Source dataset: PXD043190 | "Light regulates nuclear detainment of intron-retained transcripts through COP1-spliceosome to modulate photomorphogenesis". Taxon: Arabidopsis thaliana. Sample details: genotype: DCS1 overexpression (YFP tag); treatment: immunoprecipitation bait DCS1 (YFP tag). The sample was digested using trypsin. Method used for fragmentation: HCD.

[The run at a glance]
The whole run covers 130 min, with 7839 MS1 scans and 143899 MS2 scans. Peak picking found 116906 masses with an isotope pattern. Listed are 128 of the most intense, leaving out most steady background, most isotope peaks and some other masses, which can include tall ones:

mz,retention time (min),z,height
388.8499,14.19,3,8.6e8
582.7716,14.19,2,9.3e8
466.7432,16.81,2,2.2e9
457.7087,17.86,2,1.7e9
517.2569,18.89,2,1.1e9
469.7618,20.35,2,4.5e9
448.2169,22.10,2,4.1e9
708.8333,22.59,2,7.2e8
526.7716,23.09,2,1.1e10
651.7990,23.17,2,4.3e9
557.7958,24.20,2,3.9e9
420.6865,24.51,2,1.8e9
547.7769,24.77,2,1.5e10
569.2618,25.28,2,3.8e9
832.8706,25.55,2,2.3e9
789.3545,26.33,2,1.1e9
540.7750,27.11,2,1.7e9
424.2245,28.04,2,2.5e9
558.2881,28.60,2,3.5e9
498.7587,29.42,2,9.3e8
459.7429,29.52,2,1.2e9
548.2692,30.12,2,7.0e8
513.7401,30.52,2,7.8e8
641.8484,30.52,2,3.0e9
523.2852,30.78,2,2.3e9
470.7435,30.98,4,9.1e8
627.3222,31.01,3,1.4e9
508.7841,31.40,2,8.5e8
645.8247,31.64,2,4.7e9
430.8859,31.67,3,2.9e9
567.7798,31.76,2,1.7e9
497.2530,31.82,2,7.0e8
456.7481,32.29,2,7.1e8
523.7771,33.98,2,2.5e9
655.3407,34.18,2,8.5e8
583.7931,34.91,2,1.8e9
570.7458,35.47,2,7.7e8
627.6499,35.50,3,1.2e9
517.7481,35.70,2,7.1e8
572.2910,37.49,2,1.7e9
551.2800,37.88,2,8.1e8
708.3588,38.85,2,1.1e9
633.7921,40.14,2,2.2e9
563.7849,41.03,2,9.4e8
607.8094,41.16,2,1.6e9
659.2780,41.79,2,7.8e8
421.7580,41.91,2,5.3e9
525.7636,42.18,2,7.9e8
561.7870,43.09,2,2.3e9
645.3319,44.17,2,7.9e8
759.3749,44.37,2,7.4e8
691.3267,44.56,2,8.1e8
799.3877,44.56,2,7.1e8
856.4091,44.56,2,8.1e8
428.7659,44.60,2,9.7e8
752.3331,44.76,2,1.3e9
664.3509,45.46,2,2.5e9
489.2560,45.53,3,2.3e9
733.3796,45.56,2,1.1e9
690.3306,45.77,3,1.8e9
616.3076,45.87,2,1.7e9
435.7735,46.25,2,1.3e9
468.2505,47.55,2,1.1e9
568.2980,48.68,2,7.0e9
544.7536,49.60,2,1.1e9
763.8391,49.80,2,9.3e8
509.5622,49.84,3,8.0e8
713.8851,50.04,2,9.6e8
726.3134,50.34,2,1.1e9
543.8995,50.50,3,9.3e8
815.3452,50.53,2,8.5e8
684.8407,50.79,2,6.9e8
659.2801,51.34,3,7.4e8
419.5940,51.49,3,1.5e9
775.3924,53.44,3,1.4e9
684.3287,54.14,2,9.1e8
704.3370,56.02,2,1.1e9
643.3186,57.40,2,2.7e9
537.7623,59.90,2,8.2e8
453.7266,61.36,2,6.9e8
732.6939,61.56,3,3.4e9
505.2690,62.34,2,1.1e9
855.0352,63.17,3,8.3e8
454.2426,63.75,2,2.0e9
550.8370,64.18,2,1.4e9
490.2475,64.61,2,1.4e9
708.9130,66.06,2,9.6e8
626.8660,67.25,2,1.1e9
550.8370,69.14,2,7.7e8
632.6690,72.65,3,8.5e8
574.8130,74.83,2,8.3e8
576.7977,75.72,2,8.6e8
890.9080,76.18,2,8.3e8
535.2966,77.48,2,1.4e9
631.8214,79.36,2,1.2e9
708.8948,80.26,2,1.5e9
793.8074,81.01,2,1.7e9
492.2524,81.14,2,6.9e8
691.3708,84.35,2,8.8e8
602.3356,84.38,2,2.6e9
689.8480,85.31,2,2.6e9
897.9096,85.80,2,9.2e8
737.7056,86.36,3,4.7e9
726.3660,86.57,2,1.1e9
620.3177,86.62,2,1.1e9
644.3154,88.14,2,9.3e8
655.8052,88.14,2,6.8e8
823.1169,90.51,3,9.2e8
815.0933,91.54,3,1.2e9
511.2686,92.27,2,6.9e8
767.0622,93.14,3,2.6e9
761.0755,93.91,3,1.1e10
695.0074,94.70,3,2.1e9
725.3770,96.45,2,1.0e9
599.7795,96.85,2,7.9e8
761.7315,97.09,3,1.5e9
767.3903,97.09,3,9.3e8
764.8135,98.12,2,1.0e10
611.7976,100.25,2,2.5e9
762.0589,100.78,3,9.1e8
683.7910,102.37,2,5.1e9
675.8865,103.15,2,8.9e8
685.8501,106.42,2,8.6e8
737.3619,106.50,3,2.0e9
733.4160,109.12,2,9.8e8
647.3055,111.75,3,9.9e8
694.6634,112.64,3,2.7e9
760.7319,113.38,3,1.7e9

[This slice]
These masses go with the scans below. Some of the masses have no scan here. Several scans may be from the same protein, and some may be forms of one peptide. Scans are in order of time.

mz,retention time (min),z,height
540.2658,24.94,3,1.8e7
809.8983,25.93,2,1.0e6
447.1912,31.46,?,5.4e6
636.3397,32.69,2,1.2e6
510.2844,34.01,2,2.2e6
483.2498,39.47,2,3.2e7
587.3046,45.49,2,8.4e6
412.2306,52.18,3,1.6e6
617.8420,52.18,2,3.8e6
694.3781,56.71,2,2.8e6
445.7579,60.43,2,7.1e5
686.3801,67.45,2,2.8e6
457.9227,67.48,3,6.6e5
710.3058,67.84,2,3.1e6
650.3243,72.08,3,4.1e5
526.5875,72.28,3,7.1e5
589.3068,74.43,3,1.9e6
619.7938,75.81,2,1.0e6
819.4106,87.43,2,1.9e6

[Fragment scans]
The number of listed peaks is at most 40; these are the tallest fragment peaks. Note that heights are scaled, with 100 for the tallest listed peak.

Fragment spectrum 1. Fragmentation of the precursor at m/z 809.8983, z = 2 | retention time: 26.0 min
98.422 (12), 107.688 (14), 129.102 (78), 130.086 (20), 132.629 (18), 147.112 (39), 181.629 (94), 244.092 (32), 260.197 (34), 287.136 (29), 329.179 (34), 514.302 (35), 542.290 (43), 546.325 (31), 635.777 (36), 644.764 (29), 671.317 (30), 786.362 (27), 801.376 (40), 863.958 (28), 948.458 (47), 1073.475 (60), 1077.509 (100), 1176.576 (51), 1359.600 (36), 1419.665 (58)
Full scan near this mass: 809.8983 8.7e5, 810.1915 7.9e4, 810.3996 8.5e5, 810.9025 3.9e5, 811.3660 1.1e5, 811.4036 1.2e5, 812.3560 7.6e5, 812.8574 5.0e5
Peak labels: 147.112 = y1, 260.197 = y2, 546.325 = y5, 948.458 = y9, 1077.509 = y10, 1176.576 = y11, 1419.665 = y13, 329.179 = b3, 542.290 = b5, 786.362 = b7, 1073.475 = b10, 1359.600 = b13, 129.102 = y1-H2O, 130.086 = y1-NH3, 635.777 = b12-H2O²⁺, 514.302 = a5, 801.376 = precursor-NH3²⁺, 244.092 = internal-EN, 287.136 = internal-QSA
Ranked matches:
* KAENVEDTADQSAIK - 99%
Source protein: AP-2 complex subunit alpha-2 (ALPHAC-AD, Q8LPK4) (or a close relative)

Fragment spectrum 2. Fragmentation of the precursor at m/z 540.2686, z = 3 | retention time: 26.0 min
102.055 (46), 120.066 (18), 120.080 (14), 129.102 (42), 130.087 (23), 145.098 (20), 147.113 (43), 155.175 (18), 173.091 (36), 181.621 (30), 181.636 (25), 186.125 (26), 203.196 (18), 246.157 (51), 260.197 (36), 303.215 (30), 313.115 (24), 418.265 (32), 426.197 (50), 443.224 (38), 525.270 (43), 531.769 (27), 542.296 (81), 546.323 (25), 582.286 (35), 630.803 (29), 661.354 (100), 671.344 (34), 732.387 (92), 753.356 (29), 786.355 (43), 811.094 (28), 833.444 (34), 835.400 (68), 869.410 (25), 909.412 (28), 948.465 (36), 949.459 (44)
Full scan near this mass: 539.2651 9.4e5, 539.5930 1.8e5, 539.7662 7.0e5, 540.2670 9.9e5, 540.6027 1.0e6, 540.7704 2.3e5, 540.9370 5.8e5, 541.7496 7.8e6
The same neutral mass as scan 1, at another charge and at about the same time. Shared peaks include scan 1's b5, b7, y1, y2, y5 and y9.
Peak labels: 147.113 = y1, 260.197 = y2, 418.265 = y4, 546.323 = y5, 661.354 = y6, 732.387 = y7, 833.444 = y8, 948.465 = y9, 443.224 = b4, 542.296 = b5, 671.344 = b6, 786.355 = b7, 129.102 = y1-H2O, 130.087 = y1-NH3, 426.197 = b4-NH3, 525.270 = b5-NH3, 869.410 = b8-H2O, 145.098 = internal-TA-CO, 173.091 = internal-TA, 102.055 = Imm-E
Ranked matches:
* KAENVEDTADQSAIK - 99%
Source protein: AP-2 complex subunit alpha-2 (ALPHAC-AD, Q8LPK4) (or a close relative)

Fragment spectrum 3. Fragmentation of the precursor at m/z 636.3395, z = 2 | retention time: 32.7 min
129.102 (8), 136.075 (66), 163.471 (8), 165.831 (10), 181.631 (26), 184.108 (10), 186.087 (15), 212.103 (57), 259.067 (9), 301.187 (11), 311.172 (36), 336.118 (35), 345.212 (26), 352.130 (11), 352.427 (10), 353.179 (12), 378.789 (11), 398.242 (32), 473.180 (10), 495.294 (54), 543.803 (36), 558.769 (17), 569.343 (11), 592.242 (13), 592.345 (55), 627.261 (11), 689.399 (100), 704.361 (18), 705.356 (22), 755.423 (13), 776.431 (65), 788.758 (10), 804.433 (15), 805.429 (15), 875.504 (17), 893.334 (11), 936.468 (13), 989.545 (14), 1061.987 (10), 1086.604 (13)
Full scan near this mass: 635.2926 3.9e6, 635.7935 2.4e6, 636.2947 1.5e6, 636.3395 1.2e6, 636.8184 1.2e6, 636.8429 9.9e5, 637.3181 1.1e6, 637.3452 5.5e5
Peak labels: 301.187 = y3, 398.242 = y4, 495.294 = y5, 592.345 = y6, 689.399 = y7, 776.431 = y8, 875.504 = y9, 989.545 = y10, 1086.604 = y11, 543.803 = y11²⁺, 186.087 = b2, 129.102 = y1-H2O, 184.108 = internal-NP-CO, 212.103 = internal-NP, 311.172 = internal-PNV
Ranked matches:
* ANPNVSPPPPPGK - 99%
Source protein: hypothetical protein (AT9943_LOCUS16906, A0A7G2F1K9)

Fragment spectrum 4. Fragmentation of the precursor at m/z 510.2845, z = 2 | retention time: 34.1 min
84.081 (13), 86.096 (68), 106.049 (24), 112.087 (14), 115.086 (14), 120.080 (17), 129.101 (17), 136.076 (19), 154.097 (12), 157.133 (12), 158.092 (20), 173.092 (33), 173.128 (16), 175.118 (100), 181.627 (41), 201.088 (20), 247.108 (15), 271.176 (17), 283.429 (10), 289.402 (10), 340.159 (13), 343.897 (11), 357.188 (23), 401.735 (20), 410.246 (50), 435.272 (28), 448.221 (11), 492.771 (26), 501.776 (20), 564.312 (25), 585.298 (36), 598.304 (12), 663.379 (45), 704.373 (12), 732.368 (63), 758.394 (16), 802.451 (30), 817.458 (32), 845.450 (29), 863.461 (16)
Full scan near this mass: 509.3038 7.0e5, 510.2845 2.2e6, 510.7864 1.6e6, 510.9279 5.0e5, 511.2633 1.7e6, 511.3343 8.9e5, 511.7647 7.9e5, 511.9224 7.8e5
Peak labels: 175.118 = y1, 435.272 = y3, 564.312 = y4, 663.379 = y5, 410.246 = y6²⁺, 201.088 = b2, 357.188 = b3, 585.298 = b5, 732.368 = b6, 845.450 = b7, 158.092 = y1-NH3, 271.176 = y2-NH3, 802.451 = y6-NH3, 401.735 = y6-NH3²⁺, 340.159 = b3-NH3, 173.092 = a2, 704.373 = a6, 817.458 = a7, 501.776 = precursor-NH3²⁺, 86.096 = Imm-L/I, 112.087 = Imm-R-NH3, 120.080 = Imm-F
Ranked matches:
* AERVEFIR - 99%
Source protein: ATP synthase protein MI25 (ATP4, Q04613)

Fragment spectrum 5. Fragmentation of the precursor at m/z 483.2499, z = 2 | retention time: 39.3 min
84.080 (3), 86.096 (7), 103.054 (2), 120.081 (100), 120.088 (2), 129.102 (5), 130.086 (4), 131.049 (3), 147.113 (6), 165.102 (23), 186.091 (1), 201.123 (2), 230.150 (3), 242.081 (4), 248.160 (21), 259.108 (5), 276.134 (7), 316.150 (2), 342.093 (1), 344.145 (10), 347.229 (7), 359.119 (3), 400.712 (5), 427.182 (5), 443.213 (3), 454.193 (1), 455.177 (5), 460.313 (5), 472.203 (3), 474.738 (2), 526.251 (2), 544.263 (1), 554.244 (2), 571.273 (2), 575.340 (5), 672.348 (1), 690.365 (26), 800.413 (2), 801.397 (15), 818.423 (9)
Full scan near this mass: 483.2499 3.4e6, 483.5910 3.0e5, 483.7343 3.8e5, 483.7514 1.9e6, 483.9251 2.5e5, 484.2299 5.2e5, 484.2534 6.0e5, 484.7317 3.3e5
Peak labels: 147.113 = y1, 248.160 = y2, 347.229 = y3, 460.313 = y4, 575.340 = y5, 690.365 = y6, 818.423 = y7, 276.134 = b2, 129.102 = y1-H2O, 130.086 = y1-NH3, 230.150 = y2-H2O, 800.413 = y7-H2O, 801.397 = y7-NH3, 400.712 = y7-H2O²⁺, 259.108 = b2-NH3, 474.738 = precursor-NH3²⁺, 201.123 = internal-VT, 344.145 = internal-DDL, 359.119 = internal-QDD, 443.213 = internal-DDLV, 472.203 = internal-QDDL, 84.080 = Imm-K-NH3, 86.096 = Imm-L/I, 120.081 = Imm-F
Ranked matches:
* FQDDLVTK - 99%
Source protein: ATP synthase protein MI25 (ATP4, Q04613)

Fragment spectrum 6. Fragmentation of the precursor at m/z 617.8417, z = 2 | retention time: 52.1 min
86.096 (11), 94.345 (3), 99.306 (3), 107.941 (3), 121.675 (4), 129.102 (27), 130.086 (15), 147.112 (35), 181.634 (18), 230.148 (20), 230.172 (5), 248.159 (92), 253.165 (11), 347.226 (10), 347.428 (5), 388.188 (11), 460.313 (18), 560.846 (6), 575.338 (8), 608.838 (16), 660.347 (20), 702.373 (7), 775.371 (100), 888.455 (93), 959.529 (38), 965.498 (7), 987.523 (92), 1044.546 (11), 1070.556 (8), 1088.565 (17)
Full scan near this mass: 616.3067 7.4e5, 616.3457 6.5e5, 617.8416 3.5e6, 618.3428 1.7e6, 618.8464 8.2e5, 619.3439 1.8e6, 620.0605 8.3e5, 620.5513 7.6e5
Relative to scan 5, this peptide measures about 269.18 Da heavier. Recurring here: that scan's y1, y2, y3, y4 and y5.
Peak labels: 147.112 = y1, 248.159 = y2, 347.226 = y3, 460.313 = y4, 575.338 = y5, 965.498 = y8, 660.347 = b5, 775.371 = b6, 388.188 = b6²⁺, 888.455 = b7, 987.523 = b8, 1088.565 = b9, 129.102 = y1-H2O, 130.086 = y1-NH3, 230.148 = y2-H2O, 253.165 = b2-NH3, 1070.556 = b9-H2O, 959.529 = a8, 608.838 = precursor-H2O²⁺, 86.096 = Imm-L/I
Ranked matches:
* IRFQDDLVTK - 99%
Source protein: ATP synthase protein MI25 (ATP4, Q04613)

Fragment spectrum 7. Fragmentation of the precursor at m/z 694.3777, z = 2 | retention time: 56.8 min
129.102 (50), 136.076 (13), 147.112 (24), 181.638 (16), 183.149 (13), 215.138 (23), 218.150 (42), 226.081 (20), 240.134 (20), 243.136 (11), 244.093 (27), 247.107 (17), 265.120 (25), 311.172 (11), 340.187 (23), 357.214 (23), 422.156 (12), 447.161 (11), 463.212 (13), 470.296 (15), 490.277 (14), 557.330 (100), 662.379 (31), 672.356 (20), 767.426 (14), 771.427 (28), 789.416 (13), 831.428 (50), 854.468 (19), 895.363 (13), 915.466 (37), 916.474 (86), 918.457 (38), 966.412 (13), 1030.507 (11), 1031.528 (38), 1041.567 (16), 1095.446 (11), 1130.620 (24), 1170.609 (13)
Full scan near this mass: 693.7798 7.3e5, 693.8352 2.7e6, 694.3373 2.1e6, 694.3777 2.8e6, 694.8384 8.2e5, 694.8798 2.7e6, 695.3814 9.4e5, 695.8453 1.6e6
Peak labels: 147.112 = y1, 218.150 = y2, 557.330 = y5, 672.356 = y6, 771.427 = y7, 918.457 = y8, 1130.620 = y10, 357.214 = b3, 470.296 = b4, 831.428 = b7, 1041.567 = b9, 1170.609 = b10, 129.102 = y1-H2O, 854.468 = y8-CH4SO, 240.134 = b2-H2O, 340.187 = b3-NH3, 767.426 = b7-CH4SO, 662.379 = precursor-CH4SO²⁺, 215.138 = internal-LE-CO, 243.136 = internal-LE
Ranked matches:
* KEVIM[Oxidation]VDPLEAK - 99%
Source protein: hypothetical protein (AT9943_LOCUS16906, A0A7G2F1K9)

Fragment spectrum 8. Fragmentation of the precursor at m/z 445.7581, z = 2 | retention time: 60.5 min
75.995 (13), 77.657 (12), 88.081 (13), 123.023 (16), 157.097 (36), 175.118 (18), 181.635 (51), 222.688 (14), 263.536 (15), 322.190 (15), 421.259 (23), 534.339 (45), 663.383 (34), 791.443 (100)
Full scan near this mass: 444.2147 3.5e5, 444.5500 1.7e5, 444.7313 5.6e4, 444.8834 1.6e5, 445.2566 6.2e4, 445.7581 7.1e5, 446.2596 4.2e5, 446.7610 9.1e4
Peak labels: 175.118 = y1, 322.190 = y2, 421.259 = y3, 534.339 = y4, 663.383 = y5, 791.443 = y7, 157.097 = b2
Ranked matches:
* VGAELVFR - 99%
Source protein: rRNA biogenesis protein RRP5 (RRP5, F4J8K6)

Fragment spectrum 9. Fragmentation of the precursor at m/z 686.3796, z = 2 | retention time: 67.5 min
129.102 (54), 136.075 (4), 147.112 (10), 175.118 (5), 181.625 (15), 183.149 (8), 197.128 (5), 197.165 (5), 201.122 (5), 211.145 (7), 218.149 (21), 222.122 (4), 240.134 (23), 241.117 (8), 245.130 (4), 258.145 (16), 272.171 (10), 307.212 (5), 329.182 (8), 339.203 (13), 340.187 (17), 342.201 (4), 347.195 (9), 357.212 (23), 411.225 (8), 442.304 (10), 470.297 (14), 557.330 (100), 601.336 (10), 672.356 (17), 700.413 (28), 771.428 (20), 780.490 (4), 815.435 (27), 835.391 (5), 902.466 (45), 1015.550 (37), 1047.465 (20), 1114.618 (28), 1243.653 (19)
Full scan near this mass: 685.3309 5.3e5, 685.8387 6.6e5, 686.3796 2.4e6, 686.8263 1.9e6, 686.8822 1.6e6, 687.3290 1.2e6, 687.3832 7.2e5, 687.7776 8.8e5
Compared with scan 7, the neutral mass is about 16.00 Da lighter. Shared peaks include scan 7's b3, b4, y1, y2, y5, y6 and y7. Shifted by that mass: scan 7's b7 to 815.435, y8 to 902.466, y10 to 1114.618.
Peak labels: 147.112 = y1, 218.149 = y2, 347.195 = y3, 557.330 = y5, 672.356 = y6, 771.428 = y7, 902.466 = y8, 1015.550 = y9, 1114.618 = y10, 1243.653 = y11, 258.145 = b2, 357.212 = b3, 470.297 = b4, 601.336 = b5, 700.413 = b6, 815.435 = b7, 129.102 = y1-H2O, 201.122 = y2-NH3, 329.182 = y3-H2O, 240.134 = b2-H2O, 241.117 = b2-NH3, 339.203 = b3-H2O, 340.187 = b3-NH3, 442.304 = a4, 183.149 = internal-PL-CO, 211.145 = internal-PL, 245.130 = internal-IM, 342.201 = internal-EVI, 411.225 = internal-PLEA
Ranked matches:
* KEVIMVDPLEAK - 99%
Source protein: hypothetical protein (AT9943_LOCUS16906, A0A7G2F1K9)

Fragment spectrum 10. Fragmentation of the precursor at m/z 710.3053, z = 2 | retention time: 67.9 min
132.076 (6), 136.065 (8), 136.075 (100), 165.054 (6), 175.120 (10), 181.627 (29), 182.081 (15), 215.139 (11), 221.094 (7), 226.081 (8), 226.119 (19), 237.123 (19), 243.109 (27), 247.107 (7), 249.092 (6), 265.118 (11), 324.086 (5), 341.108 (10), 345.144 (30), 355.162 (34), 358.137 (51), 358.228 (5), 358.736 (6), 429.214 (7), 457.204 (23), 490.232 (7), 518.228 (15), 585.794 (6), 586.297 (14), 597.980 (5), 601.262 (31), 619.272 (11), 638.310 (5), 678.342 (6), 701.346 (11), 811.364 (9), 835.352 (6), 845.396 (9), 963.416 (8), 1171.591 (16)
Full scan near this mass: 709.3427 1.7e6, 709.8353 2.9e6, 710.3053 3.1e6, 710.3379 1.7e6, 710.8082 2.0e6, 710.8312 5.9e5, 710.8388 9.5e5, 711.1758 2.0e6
Peak labels: 182.081 = y1, 345.144 = y2, 963.416 = y7, 243.109 = b2, 358.137 = b3, 457.204 = b4, 811.364 = b7, 226.081 = b2-NH3, 341.108 = b3-NH3, 226.119 = internal-PQ, 237.123 = internal-YT-CO, 247.107 = internal-YT-H2O, 265.118 = internal-YT, 355.162 = internal-PQE, 518.228 = internal-PQEY, 619.272 = internal-PQEYT, 136.075 = Imm-Y
Ranked matches:
* NQDVPQEYTYY - 99%
Source protein: AP-2 complex subunit alpha-2 (ALPHAC-AD, Q8LPK4) (or a close relative)

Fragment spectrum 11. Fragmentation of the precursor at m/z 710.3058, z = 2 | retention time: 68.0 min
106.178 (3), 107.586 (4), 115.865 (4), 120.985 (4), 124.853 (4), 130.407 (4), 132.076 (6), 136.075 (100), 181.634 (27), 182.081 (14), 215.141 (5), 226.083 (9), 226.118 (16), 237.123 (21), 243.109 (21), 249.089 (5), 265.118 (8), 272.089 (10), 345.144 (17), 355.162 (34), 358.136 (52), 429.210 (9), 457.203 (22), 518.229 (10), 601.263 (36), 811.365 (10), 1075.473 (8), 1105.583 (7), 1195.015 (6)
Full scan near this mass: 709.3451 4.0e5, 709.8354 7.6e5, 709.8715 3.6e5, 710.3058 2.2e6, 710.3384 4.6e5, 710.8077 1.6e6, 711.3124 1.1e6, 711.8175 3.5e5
Same precursor as scan 10 and at about the same time. The peaks in common include scan 10's b2, b3, b4, b7, y1 and y2.
Peak labels: 182.081 = y1, 345.144 = y2, 243.109 = b2, 358.136 = b3, 457.203 = b4, 811.365 = b7, 1075.473 = b9, 226.083 = b2-NH3, 429.210 = a4, 226.118 = internal-PQ, 237.123 = internal-YT-CO, 265.118 = internal-YT, 355.162 = internal-PQE, 136.075 = Imm-Y
Ranked matches:
* NQDVPQEYTYY - 99%
Source protein: AP-2 complex subunit alpha-2 (ALPHAC-AD, Q8LPK4) (or a close relative)

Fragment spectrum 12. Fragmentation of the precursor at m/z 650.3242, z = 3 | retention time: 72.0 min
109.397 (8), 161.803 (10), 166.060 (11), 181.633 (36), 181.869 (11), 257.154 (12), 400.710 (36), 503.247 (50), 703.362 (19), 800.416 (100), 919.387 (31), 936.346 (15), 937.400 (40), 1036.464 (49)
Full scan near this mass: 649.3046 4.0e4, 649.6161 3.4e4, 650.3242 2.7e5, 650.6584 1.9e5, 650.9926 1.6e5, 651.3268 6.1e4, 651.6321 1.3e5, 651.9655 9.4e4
Peak labels: 503.247 = y5, 703.362 = y7, 800.416 = y8, 400.710 = y8²⁺, 937.400 = b9, 1036.464 = b10, 919.387 = b9-H2O
Ranked matches:
* NASDHPESVVLPSLPDGSK - 90%
Source protein: Isoamylase 2, chloroplastic (ISA2, Q8L735)

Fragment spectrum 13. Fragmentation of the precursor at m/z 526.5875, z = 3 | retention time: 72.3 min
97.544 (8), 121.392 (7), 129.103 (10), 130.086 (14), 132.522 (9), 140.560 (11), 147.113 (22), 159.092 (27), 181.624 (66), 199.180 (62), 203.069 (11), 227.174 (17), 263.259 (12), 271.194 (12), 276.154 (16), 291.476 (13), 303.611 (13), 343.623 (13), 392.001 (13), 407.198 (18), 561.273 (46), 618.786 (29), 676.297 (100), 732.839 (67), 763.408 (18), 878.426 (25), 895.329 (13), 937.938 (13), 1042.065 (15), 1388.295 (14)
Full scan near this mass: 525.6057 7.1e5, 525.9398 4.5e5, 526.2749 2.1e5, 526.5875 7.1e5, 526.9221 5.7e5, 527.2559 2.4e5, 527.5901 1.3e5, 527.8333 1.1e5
Peak labels: 147.113 = y1, 276.154 = y2, 407.198 = y3, 763.408 = y6, 878.426 = y7, 561.273 = y9²⁺, 618.786 = y10²⁺, 676.297 = y11²⁺, 732.839 = y12²⁺, 227.174 = b2, 129.103 = y1-H2O, 130.086 = y1-NH3, 199.180 = a2, 159.092 = Imm-W
Ranked matches:
* LLDDGWDKEVMEK - 99%
Source protein: DEAD-box ATP-dependent RNA helicase 38 (RH38, Q93ZG7)

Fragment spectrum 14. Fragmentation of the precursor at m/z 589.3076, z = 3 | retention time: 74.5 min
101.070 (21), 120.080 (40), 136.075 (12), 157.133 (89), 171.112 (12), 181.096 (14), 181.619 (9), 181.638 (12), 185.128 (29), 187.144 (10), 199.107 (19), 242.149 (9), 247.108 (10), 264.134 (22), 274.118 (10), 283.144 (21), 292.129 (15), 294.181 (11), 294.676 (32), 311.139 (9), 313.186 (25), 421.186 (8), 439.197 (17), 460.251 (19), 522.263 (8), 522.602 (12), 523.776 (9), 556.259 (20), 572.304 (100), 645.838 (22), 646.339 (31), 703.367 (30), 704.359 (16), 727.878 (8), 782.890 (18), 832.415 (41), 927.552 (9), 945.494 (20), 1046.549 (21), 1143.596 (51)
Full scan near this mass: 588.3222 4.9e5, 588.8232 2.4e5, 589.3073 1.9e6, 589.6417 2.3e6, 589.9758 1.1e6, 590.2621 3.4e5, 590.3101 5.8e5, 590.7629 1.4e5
Peak labels: 294.676 = y5²⁺, 703.367 = y6, 832.415 = y7, 945.494 = y8, 1046.549 = y9, 523.776 = y9²⁺, 1143.596 = y10, 572.304 = y10²⁺, 645.838 = y11²⁺, 185.128 = b2, 313.186 = b3, 782.890 = y13-NH3²⁺, 157.133 = a2, 171.112 = internal-PT-CO, 181.096 = internal-PT-H2O, 199.107 = internal-PT, 242.149 = internal-LQ, 264.134 = internal-QY-CO, 283.144 = internal-YF-CO, 292.129 = internal-QY, 311.139 = internal-YF, 439.197 = internal-QYF, 556.259 = internal-PTIED, 101.070 = Imm-Q, 120.080 = Imm-F, 136.075 = Imm-Y, 646.339 = y11²⁺ 13C
Ranked matches:
* ALQYFPTIEDPSTRK - 99%
Source protein: AP-2 complex subunit alpha-2 (ALPHAC-AD, Q8LPK4) (or a close relative)

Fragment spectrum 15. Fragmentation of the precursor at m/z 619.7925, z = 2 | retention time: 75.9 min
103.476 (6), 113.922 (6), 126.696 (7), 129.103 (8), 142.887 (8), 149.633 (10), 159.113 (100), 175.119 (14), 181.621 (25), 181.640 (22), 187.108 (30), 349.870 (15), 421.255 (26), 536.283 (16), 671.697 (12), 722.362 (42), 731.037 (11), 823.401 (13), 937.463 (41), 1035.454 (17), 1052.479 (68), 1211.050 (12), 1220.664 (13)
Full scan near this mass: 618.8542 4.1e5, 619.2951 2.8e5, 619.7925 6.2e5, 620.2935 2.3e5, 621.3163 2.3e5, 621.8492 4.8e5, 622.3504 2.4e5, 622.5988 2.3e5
Peak labels: 175.119 = y1, 421.255 = y3, 536.283 = y4, 722.362 = y5, 1052.479 = y8, 187.108 = b2, 1035.454 = y8-NH3, 159.113 = a2
Ranked matches:
* SVDNTWDFVR - 99%
Source protein: Isoamylase 2, chloroplastic (ISA2, Q8L735)

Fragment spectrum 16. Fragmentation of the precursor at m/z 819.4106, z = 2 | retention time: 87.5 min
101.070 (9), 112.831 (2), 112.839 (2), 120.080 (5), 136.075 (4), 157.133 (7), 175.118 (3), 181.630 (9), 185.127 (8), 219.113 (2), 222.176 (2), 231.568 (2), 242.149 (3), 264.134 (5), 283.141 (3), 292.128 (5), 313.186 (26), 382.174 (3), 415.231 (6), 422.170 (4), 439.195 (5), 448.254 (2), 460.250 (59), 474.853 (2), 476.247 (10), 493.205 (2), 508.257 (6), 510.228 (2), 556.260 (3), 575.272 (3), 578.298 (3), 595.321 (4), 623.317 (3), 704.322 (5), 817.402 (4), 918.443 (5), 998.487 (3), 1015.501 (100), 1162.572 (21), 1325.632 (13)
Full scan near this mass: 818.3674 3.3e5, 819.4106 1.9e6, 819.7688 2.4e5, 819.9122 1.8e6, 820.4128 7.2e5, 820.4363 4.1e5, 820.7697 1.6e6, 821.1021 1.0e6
Relative to scan 14, this peptide measures about 128.09 Da lighter. Recurring here: scan 14's b2 and b3. Moved by the same mass: that scan's y6 to 575.272 (y5 here), y7 to 704.322 (y6 here), y8 to 817.402 (y7 here), y9 to 918.443 (y8 here), y10 to 1015.501 (y9 here).
Peak labels: 175.118 = y1, 460.250 = y4, 575.272 = y5, 704.322 = y6, 817.402 = y7, 918.443 = y8, 1015.501 = y9, 508.257 = y9²⁺, 1162.572 = y10, 1325.632 = y11, 185.127 = b2, 313.186 = b3, 476.247 = b4, 623.317 = b5, 998.487 = y9-NH3, 157.133 = a2, 448.254 = a4, 595.321 = a5, 242.149 = internal-LQ, 264.134 = internal-QY-CO, 292.128 = internal-QY, 439.195 = internal-QYF, 556.260 = internal-PTIED, 101.070 = Imm-Q, 120.080 = Imm-F, 136.075 = Imm-Y
Ranked matches:
* ALQYFPTIEDPSTR - 99%
Source protein: AP-2 complex subunit alpha-2 (ALPHAC-AD, Q8LPK4) (or a close relative)

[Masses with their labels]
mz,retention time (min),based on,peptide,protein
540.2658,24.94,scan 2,KAENVEDTADQSAIK,ALPHAC-AD (or a close relative)
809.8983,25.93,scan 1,KAENVEDTADQSAIK,ALPHAC-AD (or a close relative)
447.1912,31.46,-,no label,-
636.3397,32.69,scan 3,ANPNVSPPPPPGK,hypothetical protein (A0A7G2F1K9)
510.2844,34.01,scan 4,AERVEFIR,ATP4
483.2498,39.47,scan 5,FQDDLVTK,ATP4
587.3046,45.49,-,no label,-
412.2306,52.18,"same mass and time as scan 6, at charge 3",IRFQDDLVTK,ATP4
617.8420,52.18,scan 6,IRFQDDLVTK,ATP4
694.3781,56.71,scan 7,KEVIM[Oxidation]VDPLEAK,hypothetical protein (A0A7G2F1K9)
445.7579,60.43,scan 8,VGAELVFR,RRP5
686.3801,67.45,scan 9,KEVIMVDPLEAK,hypothetical protein (A0A7G2F1K9)
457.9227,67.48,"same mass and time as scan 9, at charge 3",KEVIMVDPLEAK,hypothetical protein (A0A7G2F1K9)
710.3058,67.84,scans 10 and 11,NQDVPQEYTYY,ALPHAC-AD (or a close relative)
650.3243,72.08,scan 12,NASDHPESVVLPSLPDGSK,ISA2
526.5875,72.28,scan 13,LLDDGWDKEVMEK,RH38
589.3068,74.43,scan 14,ALQYFPTIEDPSTRK,ALPHAC-AD (or a close relative)
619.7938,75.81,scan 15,SVDNTWDFVR,ISA2
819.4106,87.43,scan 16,ALQYFPTIEDPSTR,ALPHAC-AD (or a close relative)

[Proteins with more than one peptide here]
- Scans 1, 2, 10, 11, 14 and 16: 4 peptides of AP-2 complex subunit alpha-2 (ALPHAC-AD, Q8LPK4). These scans cover residues 233-243, 257-271 and 604-618 of its 1013 residues. Each could also come from a close relative.
- Scans 3, 7 and 9: 2 peptides of hypothetical protein (AT9943_LOCUS16906, A0A7G2F1K9). These scans cover residues 348-360 and 365-376 of its 443 residues.
- Scans 4, 5 and 6: 3 peptides of ATP synthase protein MI25 (ATP4, Q04613). These scans cover residues 144-153 and 170-177 of its 192 residues.
- Scans 12 and 15: 2 peptides of Isoamylase 2, chloroplastic (ISA2, Q8L735). These scans cover residues 291-300 and 813-831 of its 882 residues.